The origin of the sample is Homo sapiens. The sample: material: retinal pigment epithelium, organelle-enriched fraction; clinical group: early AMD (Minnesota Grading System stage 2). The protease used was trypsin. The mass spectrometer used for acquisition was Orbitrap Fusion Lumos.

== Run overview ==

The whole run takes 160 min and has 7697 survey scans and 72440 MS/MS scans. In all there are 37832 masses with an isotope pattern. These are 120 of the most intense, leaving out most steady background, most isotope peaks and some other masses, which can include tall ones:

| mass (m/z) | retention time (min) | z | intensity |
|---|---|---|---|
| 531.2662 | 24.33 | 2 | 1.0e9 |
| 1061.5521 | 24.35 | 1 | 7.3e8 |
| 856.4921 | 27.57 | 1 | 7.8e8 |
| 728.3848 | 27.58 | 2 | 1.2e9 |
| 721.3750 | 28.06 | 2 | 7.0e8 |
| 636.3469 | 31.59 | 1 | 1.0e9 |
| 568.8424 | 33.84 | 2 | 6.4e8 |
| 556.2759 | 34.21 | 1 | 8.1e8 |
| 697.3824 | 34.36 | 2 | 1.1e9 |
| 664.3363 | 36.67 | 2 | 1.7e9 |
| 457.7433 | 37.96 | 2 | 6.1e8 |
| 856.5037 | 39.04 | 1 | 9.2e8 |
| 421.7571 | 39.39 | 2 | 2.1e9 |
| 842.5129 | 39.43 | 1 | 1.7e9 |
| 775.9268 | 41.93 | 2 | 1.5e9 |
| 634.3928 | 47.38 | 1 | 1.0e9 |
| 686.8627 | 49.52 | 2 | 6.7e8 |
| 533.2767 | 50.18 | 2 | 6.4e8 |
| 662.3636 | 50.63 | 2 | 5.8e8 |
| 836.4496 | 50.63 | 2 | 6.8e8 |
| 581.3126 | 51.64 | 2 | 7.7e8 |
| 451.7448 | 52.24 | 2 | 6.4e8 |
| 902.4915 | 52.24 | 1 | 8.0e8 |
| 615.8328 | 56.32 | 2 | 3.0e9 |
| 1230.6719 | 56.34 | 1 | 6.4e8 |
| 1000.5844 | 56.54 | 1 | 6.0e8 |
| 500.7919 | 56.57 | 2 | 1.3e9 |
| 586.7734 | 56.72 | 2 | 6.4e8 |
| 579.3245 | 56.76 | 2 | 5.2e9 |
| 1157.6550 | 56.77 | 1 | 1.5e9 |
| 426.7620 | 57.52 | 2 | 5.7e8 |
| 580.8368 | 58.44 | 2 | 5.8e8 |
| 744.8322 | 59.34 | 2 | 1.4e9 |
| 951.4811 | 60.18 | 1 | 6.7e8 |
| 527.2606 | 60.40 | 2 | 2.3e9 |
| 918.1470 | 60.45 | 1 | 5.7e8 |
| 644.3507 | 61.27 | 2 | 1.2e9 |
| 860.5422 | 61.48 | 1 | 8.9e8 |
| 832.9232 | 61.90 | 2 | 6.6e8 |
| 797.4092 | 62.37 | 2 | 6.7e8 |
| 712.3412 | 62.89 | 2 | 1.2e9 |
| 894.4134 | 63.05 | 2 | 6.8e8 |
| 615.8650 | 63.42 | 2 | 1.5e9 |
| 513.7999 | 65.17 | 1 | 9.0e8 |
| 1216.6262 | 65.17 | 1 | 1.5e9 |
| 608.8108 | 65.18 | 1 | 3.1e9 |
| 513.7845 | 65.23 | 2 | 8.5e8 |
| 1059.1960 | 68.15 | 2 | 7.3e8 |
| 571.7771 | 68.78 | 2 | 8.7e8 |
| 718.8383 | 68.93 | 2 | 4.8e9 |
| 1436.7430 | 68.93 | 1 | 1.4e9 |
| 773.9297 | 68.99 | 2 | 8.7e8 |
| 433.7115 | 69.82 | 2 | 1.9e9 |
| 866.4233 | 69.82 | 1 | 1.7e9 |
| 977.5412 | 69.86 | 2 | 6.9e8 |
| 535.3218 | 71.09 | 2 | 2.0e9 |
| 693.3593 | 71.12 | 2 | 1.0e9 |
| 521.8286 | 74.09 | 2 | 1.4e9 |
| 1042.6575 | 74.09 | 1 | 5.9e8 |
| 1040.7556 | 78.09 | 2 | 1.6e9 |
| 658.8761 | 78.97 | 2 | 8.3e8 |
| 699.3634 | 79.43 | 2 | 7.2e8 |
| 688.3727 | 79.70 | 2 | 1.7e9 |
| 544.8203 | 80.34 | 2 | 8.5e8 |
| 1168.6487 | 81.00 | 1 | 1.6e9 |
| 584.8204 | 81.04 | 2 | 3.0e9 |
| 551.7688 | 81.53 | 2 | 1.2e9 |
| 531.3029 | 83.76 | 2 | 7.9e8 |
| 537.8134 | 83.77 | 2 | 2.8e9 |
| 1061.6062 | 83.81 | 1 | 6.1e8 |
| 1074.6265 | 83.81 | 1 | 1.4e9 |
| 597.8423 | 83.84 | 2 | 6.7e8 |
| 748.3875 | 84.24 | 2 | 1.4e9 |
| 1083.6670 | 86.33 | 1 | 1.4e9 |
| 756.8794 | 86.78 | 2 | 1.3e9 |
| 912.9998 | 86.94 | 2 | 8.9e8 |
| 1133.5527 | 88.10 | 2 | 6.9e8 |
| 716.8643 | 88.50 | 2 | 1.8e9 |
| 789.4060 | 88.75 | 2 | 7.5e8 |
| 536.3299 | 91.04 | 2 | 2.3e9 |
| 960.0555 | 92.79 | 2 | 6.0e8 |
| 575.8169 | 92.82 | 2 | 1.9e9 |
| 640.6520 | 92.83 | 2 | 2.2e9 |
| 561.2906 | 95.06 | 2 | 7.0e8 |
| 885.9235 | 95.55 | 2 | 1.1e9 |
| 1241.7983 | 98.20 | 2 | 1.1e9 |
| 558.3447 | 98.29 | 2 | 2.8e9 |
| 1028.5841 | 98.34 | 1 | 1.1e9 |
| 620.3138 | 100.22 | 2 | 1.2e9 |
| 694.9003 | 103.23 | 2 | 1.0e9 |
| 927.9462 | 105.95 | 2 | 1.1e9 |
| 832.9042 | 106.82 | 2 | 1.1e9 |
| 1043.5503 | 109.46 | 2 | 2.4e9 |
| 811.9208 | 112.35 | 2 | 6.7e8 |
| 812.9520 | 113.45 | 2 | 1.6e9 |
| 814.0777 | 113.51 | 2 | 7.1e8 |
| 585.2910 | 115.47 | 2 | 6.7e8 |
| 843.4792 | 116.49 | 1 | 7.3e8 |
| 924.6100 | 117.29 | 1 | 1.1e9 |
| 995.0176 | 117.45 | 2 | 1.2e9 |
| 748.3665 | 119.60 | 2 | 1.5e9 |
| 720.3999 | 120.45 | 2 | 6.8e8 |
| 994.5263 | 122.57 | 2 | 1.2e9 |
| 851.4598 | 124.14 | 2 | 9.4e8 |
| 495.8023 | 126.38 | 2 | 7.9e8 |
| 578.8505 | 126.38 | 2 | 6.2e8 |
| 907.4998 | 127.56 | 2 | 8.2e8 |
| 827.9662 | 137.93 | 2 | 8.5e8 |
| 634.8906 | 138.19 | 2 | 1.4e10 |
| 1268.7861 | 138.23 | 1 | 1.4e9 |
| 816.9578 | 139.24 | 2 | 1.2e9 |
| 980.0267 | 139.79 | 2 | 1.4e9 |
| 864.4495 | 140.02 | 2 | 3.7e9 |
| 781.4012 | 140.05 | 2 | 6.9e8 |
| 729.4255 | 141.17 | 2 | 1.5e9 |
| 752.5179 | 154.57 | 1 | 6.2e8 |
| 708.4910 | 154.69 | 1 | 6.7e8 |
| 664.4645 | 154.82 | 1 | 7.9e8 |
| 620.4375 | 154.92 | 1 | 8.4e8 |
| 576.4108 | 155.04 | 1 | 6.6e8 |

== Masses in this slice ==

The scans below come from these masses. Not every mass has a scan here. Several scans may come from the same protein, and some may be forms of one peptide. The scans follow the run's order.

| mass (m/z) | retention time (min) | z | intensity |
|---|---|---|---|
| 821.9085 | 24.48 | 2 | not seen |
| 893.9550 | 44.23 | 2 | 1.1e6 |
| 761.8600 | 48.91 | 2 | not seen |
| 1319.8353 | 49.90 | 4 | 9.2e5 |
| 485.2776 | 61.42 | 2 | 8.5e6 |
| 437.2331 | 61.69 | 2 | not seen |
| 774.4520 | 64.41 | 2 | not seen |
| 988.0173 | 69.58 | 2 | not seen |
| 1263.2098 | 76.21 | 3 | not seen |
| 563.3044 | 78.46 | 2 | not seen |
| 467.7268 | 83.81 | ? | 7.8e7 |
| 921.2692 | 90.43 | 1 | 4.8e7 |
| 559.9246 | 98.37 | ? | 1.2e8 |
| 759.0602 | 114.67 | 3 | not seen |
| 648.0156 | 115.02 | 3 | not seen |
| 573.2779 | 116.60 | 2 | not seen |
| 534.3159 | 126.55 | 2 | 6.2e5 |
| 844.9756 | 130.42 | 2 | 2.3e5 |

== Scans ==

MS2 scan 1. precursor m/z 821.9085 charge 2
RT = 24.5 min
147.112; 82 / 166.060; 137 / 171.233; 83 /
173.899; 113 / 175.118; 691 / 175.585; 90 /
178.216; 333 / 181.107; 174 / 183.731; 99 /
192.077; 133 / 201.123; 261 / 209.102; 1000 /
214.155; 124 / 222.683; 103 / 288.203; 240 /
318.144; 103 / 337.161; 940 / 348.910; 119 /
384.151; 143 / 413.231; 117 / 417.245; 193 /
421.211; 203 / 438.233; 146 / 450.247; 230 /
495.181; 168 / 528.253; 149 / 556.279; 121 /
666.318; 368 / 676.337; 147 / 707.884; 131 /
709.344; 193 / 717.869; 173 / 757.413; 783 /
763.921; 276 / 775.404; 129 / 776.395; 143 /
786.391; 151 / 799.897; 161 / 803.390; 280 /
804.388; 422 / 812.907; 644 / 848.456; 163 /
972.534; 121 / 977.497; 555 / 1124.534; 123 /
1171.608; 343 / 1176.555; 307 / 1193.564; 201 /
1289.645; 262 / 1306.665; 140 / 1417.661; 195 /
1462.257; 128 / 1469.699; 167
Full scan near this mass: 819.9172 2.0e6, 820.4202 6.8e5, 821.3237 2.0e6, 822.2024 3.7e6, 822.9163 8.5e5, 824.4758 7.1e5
Proposed peptides:
* AHQITDESLESTRR - 99%
Assigned peaks: b(2) 209.102, b(3) 337.161, y(1) 175.118, p-18^2 812.907, y(8) 977.497, b(6) 666.318, y(10)-17 1176.555, y(11)-17 1289.645, internal SL 201.123, b(4) 450.247, y(10) 1193.564, y(12)-17^2 709.344, a(2) 181.107, y(12)^2 717.869, y(7) 848.456, y(13)^2 786.391, y(11) 1306.665, b(10) 1124.534

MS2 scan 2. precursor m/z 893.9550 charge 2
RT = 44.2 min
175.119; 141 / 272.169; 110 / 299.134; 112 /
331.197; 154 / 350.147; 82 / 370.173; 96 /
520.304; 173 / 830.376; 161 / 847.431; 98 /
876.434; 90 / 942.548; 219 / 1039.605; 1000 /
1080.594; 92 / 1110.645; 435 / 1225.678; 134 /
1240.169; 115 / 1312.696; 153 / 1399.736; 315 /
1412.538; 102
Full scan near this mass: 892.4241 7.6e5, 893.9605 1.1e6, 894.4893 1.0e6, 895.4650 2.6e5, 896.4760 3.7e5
Proposed peptides:
* SAASASSDAPPFQLGKPR - 90%
Assigned peaks: y(9) 1039.605, y(10) 1110.645, y(13) 1399.736, y(8) 942.548, y(9)^2 520.304, y(12) 1312.696, y(1) 175.119, y(11) 1225.678, b(4)-18 299.134, y(2) 272.169, b(5)-18 370.173

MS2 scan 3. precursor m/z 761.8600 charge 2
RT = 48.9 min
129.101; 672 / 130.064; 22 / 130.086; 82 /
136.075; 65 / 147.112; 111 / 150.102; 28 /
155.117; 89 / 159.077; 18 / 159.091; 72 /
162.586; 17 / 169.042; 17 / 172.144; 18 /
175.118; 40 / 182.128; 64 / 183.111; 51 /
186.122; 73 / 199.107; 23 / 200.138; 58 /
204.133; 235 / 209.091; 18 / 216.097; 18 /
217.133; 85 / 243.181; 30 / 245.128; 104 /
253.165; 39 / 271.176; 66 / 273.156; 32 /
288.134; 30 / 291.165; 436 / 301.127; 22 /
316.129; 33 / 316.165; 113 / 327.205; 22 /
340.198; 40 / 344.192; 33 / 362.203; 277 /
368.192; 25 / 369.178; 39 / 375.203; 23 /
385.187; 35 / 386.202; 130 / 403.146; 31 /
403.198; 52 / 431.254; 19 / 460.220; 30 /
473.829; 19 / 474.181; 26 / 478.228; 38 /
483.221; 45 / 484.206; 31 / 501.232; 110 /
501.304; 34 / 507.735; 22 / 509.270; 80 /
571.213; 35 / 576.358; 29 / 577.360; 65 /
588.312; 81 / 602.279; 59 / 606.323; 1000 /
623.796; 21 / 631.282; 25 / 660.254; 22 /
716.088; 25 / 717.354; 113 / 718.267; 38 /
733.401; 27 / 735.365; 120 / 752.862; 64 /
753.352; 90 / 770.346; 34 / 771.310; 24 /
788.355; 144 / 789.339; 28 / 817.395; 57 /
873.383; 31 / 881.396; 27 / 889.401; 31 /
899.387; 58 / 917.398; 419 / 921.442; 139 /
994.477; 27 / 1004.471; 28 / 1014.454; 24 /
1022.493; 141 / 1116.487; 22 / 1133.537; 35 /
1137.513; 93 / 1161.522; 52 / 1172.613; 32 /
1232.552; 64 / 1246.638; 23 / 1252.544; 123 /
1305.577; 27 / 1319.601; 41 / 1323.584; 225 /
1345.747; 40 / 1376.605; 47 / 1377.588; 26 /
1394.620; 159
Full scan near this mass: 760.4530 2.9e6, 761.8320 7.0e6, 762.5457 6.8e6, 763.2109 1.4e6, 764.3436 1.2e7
Proposed peptides:
* KAADDTWEPFASGK - 99%
Assigned peaks: y(6) 606.323, y(1)-18 129.101, y(3) 291.165, b(8) 917.398, y(4) 362.203, y(2) 204.133, y(12) 1323.584, y(13) 1394.620, b(7) 788.355, y(9) 1022.493, y(8) 921.442, b(4) 386.202, y(11) 1252.544, y(7) 735.365, y(7)-18 717.354, internal PFA 316.165, y(1) 147.112, b(5) 501.232, internal PF 245.128, y(10) 1137.513, p-17^2 753.352, internal PF-28 217.133, y(1)-17 130.086, y(6)-18 588.312, y(5) 509.270, y(2)-18 186.122, W immonium 159.091, b(3) 271.176, b(2)-18 182.128, b(11) 1232.552, p-18^2 752.862, b(6) 602.279, b(2) 200.138, b(8)-18 899.387, internal PFAS 403.198, b(10) 1161.522, b(2)-17 183.111, b(13) 1376.605, b(5)-18 483.221, b(3)-18 253.165, b(4)-17 369.178, b(7)-18 770.346, internal WE 316.129, y(4)-18 344.192, y(3)-18 273.156, b(5)-17 484.206, a(8) 889.401, internal ADDT 403.146, internal PFASG 460.220, a(3) 243.181, internal TW 288.134, y(9)-18 1004.471, y(12)-18 1305.577, y(13)-17 1377.588, b(9) 1014.454, b(9)^2 507.735, internal ASG 216.097, a(2) 172.144, internal AS 159.077

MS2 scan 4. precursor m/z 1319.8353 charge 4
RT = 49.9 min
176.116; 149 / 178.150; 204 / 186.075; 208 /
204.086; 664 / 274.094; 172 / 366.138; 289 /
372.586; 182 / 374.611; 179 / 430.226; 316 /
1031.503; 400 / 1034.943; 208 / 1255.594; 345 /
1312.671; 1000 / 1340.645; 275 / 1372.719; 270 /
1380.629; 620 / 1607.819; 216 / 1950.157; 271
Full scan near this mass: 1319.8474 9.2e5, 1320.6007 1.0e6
Proposed peptides: unidentified

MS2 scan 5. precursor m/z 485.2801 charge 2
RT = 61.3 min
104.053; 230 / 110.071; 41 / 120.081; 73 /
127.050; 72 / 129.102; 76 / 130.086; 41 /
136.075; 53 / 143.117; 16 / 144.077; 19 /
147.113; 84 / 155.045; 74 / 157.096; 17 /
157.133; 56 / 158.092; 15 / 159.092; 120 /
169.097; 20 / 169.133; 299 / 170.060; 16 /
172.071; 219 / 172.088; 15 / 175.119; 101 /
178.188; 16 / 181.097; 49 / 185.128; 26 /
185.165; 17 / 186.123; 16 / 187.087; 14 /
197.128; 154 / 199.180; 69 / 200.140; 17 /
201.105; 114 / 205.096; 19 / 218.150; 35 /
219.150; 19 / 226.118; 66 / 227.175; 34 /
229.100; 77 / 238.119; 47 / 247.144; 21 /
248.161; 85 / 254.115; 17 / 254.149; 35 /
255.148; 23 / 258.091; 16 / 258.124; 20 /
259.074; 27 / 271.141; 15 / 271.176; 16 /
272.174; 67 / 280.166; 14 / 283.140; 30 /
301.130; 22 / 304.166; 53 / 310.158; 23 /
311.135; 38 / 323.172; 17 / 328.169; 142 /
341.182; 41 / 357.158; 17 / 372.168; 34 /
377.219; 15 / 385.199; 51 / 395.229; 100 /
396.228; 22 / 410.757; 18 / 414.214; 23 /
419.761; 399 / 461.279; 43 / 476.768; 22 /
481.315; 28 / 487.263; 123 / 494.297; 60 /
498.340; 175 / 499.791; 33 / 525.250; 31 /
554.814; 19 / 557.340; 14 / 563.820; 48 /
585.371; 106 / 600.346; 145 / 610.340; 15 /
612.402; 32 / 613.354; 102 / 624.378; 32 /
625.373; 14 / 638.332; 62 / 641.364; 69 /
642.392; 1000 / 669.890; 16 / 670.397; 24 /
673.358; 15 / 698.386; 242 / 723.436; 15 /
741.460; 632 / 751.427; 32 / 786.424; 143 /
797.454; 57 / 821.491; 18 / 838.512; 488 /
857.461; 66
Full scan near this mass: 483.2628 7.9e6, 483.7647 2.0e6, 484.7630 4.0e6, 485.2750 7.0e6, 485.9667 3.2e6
Proposed peptides:
* MPVGSPLLR - 99%
Assigned peaks: y(6) 642.392, y(7) 741.460, y(8) 838.512, y(8)^2 419.761, internal PV-28 169.133, M immonium 104.053, y(4) 498.340, internal PV 197.128, b(3) 328.169, a(2) 201.105, y(5) 585.371, y(1) 175.119, b(2) 229.100, internal VG-28 129.102, internal LL-28 199.180, internal PVGS 341.182, internal PVG 254.149, internal LL 227.175, y(6)-18 624.378, y(4)-17 481.315, b(3)-18 310.158, p-17^2 476.768, y(8)-18^2 410.757, y(8)-17 821.491, internal VG 157.096, y(2)-17 271.176, y(1)-17 158.092
Further peaks fit a co-eluting peptide: GNVGFVFTK, charge 2, m/z 484.76; its peaks: y(1) 147.113, b(2) 172.071, y(2) 248.161, b(3) 271.141, y(3) 395.229, y(4) 494.297, y(5) 641.364, y(6) 698.386, y(7) 797.454

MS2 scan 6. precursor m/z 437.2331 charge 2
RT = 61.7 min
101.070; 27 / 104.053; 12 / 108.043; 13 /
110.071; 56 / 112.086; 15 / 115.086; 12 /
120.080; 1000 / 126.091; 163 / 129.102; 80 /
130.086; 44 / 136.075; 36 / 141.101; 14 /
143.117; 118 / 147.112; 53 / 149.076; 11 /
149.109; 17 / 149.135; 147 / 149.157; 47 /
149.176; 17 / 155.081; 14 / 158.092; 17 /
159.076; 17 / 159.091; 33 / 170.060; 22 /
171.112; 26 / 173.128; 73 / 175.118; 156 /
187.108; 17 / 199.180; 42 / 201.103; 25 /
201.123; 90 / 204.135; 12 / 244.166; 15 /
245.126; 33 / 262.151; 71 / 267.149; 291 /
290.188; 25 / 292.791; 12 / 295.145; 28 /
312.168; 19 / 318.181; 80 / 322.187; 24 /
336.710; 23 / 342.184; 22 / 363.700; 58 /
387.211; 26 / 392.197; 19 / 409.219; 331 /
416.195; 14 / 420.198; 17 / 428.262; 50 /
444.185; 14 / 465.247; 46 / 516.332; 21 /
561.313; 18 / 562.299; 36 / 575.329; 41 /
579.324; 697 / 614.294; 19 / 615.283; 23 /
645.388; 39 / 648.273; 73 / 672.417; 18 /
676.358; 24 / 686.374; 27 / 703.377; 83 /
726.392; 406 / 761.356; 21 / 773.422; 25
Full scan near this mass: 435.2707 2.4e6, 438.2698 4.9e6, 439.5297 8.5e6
Proposed peptides:
* FFGLFSR - 95%
Assigned peaks: F immonium 120.080, y(5) 579.324, y(6) 726.392, y(3) 409.219, a(2) 267.149, y(1) 175.118, internal GL-28 143.117, internal FGL 318.181, y(2) 262.151, y(6)^2 363.700, b(4) 465.247, y(5)-17 562.299, y(2)-17 245.126, b(2) 295.145, internal GL 171.112, y(3)-17 392.197, y(5)-18 561.313, y(1)-17 158.092, R-17 immonium 112.086

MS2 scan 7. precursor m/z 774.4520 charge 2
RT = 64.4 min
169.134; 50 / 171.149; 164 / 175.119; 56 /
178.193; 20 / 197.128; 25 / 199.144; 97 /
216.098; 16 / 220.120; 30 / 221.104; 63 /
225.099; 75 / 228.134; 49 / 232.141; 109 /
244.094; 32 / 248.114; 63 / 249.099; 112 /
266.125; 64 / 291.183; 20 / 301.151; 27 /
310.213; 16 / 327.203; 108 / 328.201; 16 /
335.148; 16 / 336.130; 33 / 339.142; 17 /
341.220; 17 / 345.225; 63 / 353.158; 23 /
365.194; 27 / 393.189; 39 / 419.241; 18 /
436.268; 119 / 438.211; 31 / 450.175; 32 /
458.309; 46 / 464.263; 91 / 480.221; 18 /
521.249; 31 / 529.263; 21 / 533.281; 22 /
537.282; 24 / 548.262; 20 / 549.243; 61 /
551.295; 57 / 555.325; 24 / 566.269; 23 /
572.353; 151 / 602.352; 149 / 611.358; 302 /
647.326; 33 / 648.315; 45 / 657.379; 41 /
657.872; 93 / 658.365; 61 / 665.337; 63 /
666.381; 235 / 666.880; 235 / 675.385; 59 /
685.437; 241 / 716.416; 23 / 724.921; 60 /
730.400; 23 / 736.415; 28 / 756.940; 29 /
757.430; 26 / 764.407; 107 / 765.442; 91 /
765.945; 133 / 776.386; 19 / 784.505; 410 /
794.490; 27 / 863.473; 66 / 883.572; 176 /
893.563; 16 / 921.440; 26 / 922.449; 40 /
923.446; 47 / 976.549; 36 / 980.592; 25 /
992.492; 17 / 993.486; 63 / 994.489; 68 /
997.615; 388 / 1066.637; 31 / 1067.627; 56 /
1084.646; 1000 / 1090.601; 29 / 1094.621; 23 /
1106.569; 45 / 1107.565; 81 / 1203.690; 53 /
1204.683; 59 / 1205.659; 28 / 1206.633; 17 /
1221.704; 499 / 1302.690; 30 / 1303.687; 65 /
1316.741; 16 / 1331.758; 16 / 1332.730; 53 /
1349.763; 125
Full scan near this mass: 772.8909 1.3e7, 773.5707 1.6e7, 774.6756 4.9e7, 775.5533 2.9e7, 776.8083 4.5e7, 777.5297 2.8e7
Proposed peptides:
* VVQHSNVVINLIGR - 99%
Assigned peaks: y(10) 1084.646, y(11) 1221.704, y(7) 784.505, y(9) 997.615, y(11)^2 611.358, y(6) 685.437, y(12)-17^2 666.880, y(12)-18^2 666.381, y(8) 883.572, a(2) 171.149, y(5) 572.353, b(11)^2 602.352, p-17^2 765.945, y(12) 1349.763, a(4) 436.268, y(2) 232.141, b(3) 327.203, b(7) 764.407, b(2) 199.144, b(4) 464.263, internal HS 225.099, b(8) 863.473, internal QH 266.125, y(3) 345.225, b(6) 665.337, y(13)^2 724.921, y(11)-17 1204.683, y(12)^2 675.385, b(5) 551.295, y(10)-17 1067.627, y(1) 175.119, b(11) 1203.690, y(12)-17 1332.730, internal VQ 228.134, y(4) 458.309, b(6)-17 648.315, b(9) 976.549, b(6)-18 647.326, y(10)-18 1066.637, internal HSNV 438.211, b(10) 1090.601, a(7) 736.415, internal SNV 301.151, internal VQH 365.194, y(9)-17 980.592, y(5)-17 555.325, internal QHS 353.158, b(5)-18 533.281, internal HSN 339.142, internal INL 341.220, internal QHS-18 335.148, y(12)-18 1331.758, y(3)-17 328.201

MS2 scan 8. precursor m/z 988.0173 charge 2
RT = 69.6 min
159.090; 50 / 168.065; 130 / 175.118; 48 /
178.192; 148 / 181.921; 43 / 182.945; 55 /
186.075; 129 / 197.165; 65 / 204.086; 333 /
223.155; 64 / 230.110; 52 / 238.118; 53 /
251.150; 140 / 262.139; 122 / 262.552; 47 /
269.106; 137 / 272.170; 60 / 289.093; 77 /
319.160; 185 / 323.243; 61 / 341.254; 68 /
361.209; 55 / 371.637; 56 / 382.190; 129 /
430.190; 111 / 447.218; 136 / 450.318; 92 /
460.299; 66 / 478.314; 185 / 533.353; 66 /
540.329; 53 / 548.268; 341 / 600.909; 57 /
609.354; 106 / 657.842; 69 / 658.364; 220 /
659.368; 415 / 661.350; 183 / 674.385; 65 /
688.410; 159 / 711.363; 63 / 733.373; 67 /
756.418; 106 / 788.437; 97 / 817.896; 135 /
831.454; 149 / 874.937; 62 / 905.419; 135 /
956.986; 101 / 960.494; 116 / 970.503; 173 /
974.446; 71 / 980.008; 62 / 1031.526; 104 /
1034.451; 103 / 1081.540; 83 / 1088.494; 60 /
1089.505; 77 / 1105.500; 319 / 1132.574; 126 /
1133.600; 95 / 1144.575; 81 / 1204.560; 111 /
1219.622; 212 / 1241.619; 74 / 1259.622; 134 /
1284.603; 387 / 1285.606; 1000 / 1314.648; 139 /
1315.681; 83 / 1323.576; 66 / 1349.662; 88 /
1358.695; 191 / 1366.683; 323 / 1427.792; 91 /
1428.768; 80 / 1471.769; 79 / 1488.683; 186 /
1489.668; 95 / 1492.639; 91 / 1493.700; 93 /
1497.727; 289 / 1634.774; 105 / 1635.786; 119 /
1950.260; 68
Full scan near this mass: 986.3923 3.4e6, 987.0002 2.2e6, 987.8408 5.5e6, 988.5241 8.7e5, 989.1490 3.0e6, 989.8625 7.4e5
Proposed peptides:
* KVIHMFSTAEGLLTQGDK - 99%
Assigned peaks: y(5) 548.268, y(13) 1366.683, y(14) 1497.727, y(12) 1219.622, b(4) 478.314, y(3) 319.160, y(6) 661.350, y(8) 831.454, y(4) 447.218, y(15)^2 817.896, internal IHM 382.190, y(11) 1132.574, y(2) 262.139, y(15) 13C 1635.786, y(9) 960.494, y(4)-17 430.190, b(6) 756.418, b(5) 609.354, y(15) 1634.774, y(10) 1031.526, a(4) 450.318, b(13) 1427.792, y(13)-17 1349.662, b(10) 1144.575, b(12)^2 657.842, b(3) 341.254, b(4)-18 460.299, b(3)-18 323.243
Further peaks fit a co-eluting peptide: KTFPTVNPSTGEVIC[+57.0215]QVAEGDKEDVDK, charge 3, m/z 988.48; its peaks: y(3) 361.209, b(6) 674.385, y(6) 733.373, y(8) 905.419, y(10) 1105.500, y(11) 1204.560, b(12) 1259.622, b(13) 1358.695, b(14) 1471.769

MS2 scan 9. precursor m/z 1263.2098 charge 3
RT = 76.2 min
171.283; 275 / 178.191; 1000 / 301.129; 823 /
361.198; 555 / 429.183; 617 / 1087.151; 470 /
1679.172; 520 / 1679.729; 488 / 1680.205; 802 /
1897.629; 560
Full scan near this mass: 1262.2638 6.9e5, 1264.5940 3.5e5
Proposed peptides:
* YHQPGHEAVTSAVDQLQQEFHC[+57.0215]C[+57.0215]GSNNSQDWR as its M+2 isotope - 55%
Assigned peaks: b(2) 301.129, b(3) 429.183, y(2) 361.198

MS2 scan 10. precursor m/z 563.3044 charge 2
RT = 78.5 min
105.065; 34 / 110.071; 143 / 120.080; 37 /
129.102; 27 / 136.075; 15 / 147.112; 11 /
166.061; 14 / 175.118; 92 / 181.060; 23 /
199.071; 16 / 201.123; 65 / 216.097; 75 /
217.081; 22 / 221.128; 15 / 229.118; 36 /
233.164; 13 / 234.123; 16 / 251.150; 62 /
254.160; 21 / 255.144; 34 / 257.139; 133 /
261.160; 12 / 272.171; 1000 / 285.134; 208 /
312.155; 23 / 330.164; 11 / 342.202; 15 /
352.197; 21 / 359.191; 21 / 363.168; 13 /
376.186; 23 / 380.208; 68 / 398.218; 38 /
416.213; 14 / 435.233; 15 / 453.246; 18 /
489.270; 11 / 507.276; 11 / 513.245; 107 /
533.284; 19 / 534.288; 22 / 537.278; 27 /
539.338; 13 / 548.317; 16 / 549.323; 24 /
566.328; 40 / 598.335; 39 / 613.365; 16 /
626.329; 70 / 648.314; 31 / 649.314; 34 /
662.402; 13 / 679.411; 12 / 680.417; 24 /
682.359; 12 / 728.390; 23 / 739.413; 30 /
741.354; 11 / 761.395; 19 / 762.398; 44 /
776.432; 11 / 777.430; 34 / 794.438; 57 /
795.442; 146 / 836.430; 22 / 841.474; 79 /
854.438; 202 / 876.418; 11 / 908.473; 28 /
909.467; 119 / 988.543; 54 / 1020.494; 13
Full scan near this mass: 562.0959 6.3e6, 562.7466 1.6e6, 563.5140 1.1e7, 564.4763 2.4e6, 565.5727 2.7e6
Proposed peptides:
* HFLDIIDPR - 99%
Assigned peaks: y(2) 272.171, b(2) 285.134, b(7) 854.438, H immonium 110.071, a(2) 257.139, b(4) 513.245, y(1) 175.118, y(7) 841.474, b(5) 626.329, b(3)-18 380.208, internal LD-28 201.123, y(8) 988.543, a(5) 598.335, b(3) 398.218, F immonium 120.080, internal LD 229.118, y(2)-17 255.144, b(6) 739.413, internal FLD 376.186, y(6) 728.390, b(7)-18 836.430, y(2)-18 254.160, y(5) 613.365, internal LDI 342.202, internal FL-28 233.164, internal FL 261.160, internal FLDI 489.270

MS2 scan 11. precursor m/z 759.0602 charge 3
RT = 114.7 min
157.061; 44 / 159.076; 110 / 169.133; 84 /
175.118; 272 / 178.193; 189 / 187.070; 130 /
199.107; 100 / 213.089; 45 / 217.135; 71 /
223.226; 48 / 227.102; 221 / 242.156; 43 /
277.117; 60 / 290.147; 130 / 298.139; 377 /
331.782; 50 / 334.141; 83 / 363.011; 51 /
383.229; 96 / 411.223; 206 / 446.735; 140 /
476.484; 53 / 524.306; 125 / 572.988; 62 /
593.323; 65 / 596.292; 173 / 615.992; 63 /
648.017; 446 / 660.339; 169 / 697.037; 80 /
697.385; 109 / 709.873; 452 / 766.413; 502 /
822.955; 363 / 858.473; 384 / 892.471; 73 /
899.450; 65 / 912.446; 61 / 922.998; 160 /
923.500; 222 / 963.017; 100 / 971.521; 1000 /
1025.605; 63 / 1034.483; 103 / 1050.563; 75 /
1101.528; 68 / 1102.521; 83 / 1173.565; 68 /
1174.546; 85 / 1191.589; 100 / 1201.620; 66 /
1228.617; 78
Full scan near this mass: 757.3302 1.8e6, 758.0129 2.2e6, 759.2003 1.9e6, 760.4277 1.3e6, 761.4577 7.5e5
Proposed peptides:
* DAFPEAIIVKPSDIFGREDR - 99%
Assigned peaks: y(17)^2 971.521, y(13)^2 766.413, y(12)^2 709.873, y(17)^3 648.017, y(15)^2 858.473, internal PEA 298.139, y(14)^2 822.955, y(1) 175.118, y(16)^2 13C 923.500, internal PE 227.102, internal PEAI 411.223, y(10)^2 596.292, y(11)^2 660.339, y(16)^2 922.998, y(7)^2 446.735, b(2) 187.070, y(2) 290.147, internal PEAII 524.306, a(2) 159.076, internal PE-28 199.107, y(17)-17^2 963.017, y(10) 1191.589, y(10)-17 1174.546, b(3) 334.141, y(18)^3 697.037, y(7) 892.471, y(10)-18 1173.565

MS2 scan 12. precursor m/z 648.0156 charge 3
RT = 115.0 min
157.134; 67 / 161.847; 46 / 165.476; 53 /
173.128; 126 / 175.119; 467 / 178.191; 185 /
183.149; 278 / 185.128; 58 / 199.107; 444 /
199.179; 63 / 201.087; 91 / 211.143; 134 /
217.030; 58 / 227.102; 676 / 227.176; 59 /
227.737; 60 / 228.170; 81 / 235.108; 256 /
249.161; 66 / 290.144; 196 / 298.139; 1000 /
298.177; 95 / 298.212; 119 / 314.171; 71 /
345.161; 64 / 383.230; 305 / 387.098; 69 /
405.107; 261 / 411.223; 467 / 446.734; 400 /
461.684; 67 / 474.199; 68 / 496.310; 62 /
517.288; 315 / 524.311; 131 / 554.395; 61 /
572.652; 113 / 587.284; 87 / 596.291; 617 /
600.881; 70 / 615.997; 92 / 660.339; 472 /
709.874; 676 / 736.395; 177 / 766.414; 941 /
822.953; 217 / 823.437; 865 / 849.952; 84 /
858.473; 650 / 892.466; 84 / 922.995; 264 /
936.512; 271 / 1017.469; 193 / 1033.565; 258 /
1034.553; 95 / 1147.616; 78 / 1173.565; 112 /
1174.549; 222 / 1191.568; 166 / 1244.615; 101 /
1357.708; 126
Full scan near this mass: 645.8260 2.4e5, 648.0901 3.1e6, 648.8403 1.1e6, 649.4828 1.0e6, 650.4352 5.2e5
Compared with scan 11, this peptide measures about 333.13 Da lighter. Shared peaks include scan 11's y(10), y(10)^2, y(11)^2, y(12)^2, y(13)^2, y(14)^2, y(15)^2 and y(16)^2.
Proposed peptides:
* PEAIIVKPSDIFGREDR - 99%
Assigned peaks: b(3) 298.139, y(13)^2 766.414, y(12)^2 709.874, b(2) 227.102, y(15)^2 858.473, y(10)^2 596.291, y(11)^2 660.339, b(4) 411.223, y(1) 175.119, a(2) 199.107, y(7)^2 446.734, b(10)-17^2 517.288, a(4) 383.230, y(16)^2 922.995, b(10)-17 1033.565, y(10)-17 1174.549, y(14)^2 822.953, y(2) 290.144, y(10) 1191.568, b(5) 524.311, internal AII 298.212, y(15)^3 572.652, y(10)-18 1173.565, internal EA 201.087, y(10)-18^2 587.284, y(7) 892.466, y(15)-17^2 849.952, internal VK 228.170, internal EAI 314.171, internal AI-28 157.134, internal II-28 199.179, a(5) 496.310, internal II 227.176, internal AI 185.128

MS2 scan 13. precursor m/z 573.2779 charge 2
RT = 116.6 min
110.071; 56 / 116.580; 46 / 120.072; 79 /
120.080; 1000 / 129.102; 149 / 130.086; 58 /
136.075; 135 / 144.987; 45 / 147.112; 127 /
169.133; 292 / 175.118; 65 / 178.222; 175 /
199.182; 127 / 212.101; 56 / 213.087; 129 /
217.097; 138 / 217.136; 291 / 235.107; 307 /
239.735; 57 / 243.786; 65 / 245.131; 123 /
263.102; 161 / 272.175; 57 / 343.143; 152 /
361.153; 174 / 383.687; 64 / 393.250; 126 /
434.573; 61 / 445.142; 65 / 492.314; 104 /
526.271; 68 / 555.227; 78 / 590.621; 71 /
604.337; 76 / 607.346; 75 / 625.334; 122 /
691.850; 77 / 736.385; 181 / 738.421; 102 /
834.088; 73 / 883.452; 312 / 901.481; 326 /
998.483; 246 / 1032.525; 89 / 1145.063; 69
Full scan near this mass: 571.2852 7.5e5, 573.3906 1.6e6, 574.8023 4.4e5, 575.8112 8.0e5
Proposed peptides:
* FDFEDVFVK - 99%
Assigned peaks: F immonium 120.080, y(7) 883.452, a(2) 235.107, y(8) 998.483, y(6) 736.385, b(2) 263.102, y(1)-18 129.102, y(1) 147.112, y(3) 393.250, y(4) 492.314, y(5) 607.346, y(1)-17 130.086

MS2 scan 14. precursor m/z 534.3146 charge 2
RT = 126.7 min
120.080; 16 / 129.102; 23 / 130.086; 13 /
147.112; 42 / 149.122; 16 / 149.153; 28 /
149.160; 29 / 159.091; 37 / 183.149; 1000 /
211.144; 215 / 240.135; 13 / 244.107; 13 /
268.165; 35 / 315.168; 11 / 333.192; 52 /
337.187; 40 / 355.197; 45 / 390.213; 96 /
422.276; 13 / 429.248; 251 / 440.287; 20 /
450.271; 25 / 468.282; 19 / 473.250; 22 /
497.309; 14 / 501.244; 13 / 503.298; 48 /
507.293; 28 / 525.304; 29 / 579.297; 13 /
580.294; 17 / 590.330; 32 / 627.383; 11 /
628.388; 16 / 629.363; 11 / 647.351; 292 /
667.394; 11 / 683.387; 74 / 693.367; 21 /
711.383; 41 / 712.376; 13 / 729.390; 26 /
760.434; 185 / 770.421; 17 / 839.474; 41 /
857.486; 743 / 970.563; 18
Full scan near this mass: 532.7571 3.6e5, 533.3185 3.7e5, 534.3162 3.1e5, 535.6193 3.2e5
Proposed peptides:
* PIPLGSLGWK - 99%
Assigned peaks: a(2) 183.149, y(8) 857.486, y(6) 647.351, y(8)^2 429.248, b(2) 211.144, y(7) 760.434, y(3) 390.213, y(2) 333.192, y(4) 503.298, internal PLGS 355.197, y(1) 147.112, y(8)-18 839.474, W immonium 159.091, internal PLG 268.165, y(5) 590.330, internal PLGSLG 525.304, y(1)-18 129.102, internal PLGSL 468.282, y(9) 970.563, y(1)-17 130.086, internal GW 244.107, internal GSLG 315.168

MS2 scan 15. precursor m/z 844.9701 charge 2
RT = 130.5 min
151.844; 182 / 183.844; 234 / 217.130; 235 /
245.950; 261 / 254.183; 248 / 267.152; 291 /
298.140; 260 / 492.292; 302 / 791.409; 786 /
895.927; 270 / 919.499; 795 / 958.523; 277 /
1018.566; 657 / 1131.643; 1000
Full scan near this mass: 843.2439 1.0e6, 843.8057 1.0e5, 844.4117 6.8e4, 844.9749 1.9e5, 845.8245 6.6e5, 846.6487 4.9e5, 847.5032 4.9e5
Proposed peptides:
* FPEAIIVKPSDIFGR - 90%
Assigned peaks: y(10) 1131.643, y(8) 919.499, y(7) 791.409, y(9) 1018.566, y(4) 492.292, internal PEA 298.140

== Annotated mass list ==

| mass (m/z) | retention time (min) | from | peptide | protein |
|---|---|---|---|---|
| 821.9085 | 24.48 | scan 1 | AHQITDESLESTRR | SNAP23 |
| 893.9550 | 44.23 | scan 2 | SAASASSDAPPFQLGKPR | SFXN5 |
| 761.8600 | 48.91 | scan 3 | KAADDTWEPFASGK | TTR |
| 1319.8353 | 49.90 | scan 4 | unknown | - |
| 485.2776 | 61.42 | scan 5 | MPVGSPLLR | MRPS18A |
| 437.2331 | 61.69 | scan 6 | FFGLFSR | HSD17B7 |
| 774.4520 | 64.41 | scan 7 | VVQHSNVVINLIGR | NDUFA9 |
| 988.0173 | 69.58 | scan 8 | KVIHMFSTAEGLLTQGDK | HSD17B7 |
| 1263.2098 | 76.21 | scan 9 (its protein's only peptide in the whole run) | YHQPGHEAVTSAVDQLQQEFHC[+57.0215]C[+57.0215]GSNNSQDWR as its M+2 isotope (uncertain) | CD151, if the peptide is right (rests on one peptide) |
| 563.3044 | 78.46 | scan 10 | HFLDIIDPR | SFXN5 |
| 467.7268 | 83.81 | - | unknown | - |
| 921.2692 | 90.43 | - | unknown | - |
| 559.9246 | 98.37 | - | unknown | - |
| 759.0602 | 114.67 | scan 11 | DAFPEAIIVKPSDIFGREDR | NDUFA9 |
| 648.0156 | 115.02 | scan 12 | PEAIIVKPSDIFGREDR | NDUFA9 |
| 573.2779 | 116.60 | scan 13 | FDFEDVFVK | NDUFA9 |
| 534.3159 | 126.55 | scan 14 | PIPLGSLGWK | NDUFA9 |
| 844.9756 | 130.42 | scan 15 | FPEAIIVKPSDIFGR | NDUFA9 |

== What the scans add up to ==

- Scans 2 and 10: 2 peptides of Sideroflexin-5 (SFXN5, Q8TD22). These scans cover residues 14-31 and 43-51 of its 340 residues.
- Scans 6 and 8: 2 peptides of 3-keto-steroid reductase/17-beta-hydroxysteroid dehydrogenase 7 (HSD17B7, P56937). These scans cover residues 105-129 of its 341 residues.
- Scans 7, 11, 12, 13, 14 and 15: 6 peptides of NADH dehydrogenase [ubiquinone] 1 alpha subcomplex subunit 9, mitochondrial (NDUFA9, Q16795). These scans cover residues 119-132, 139-147, 193-212 and 225-234 of its 377 residues.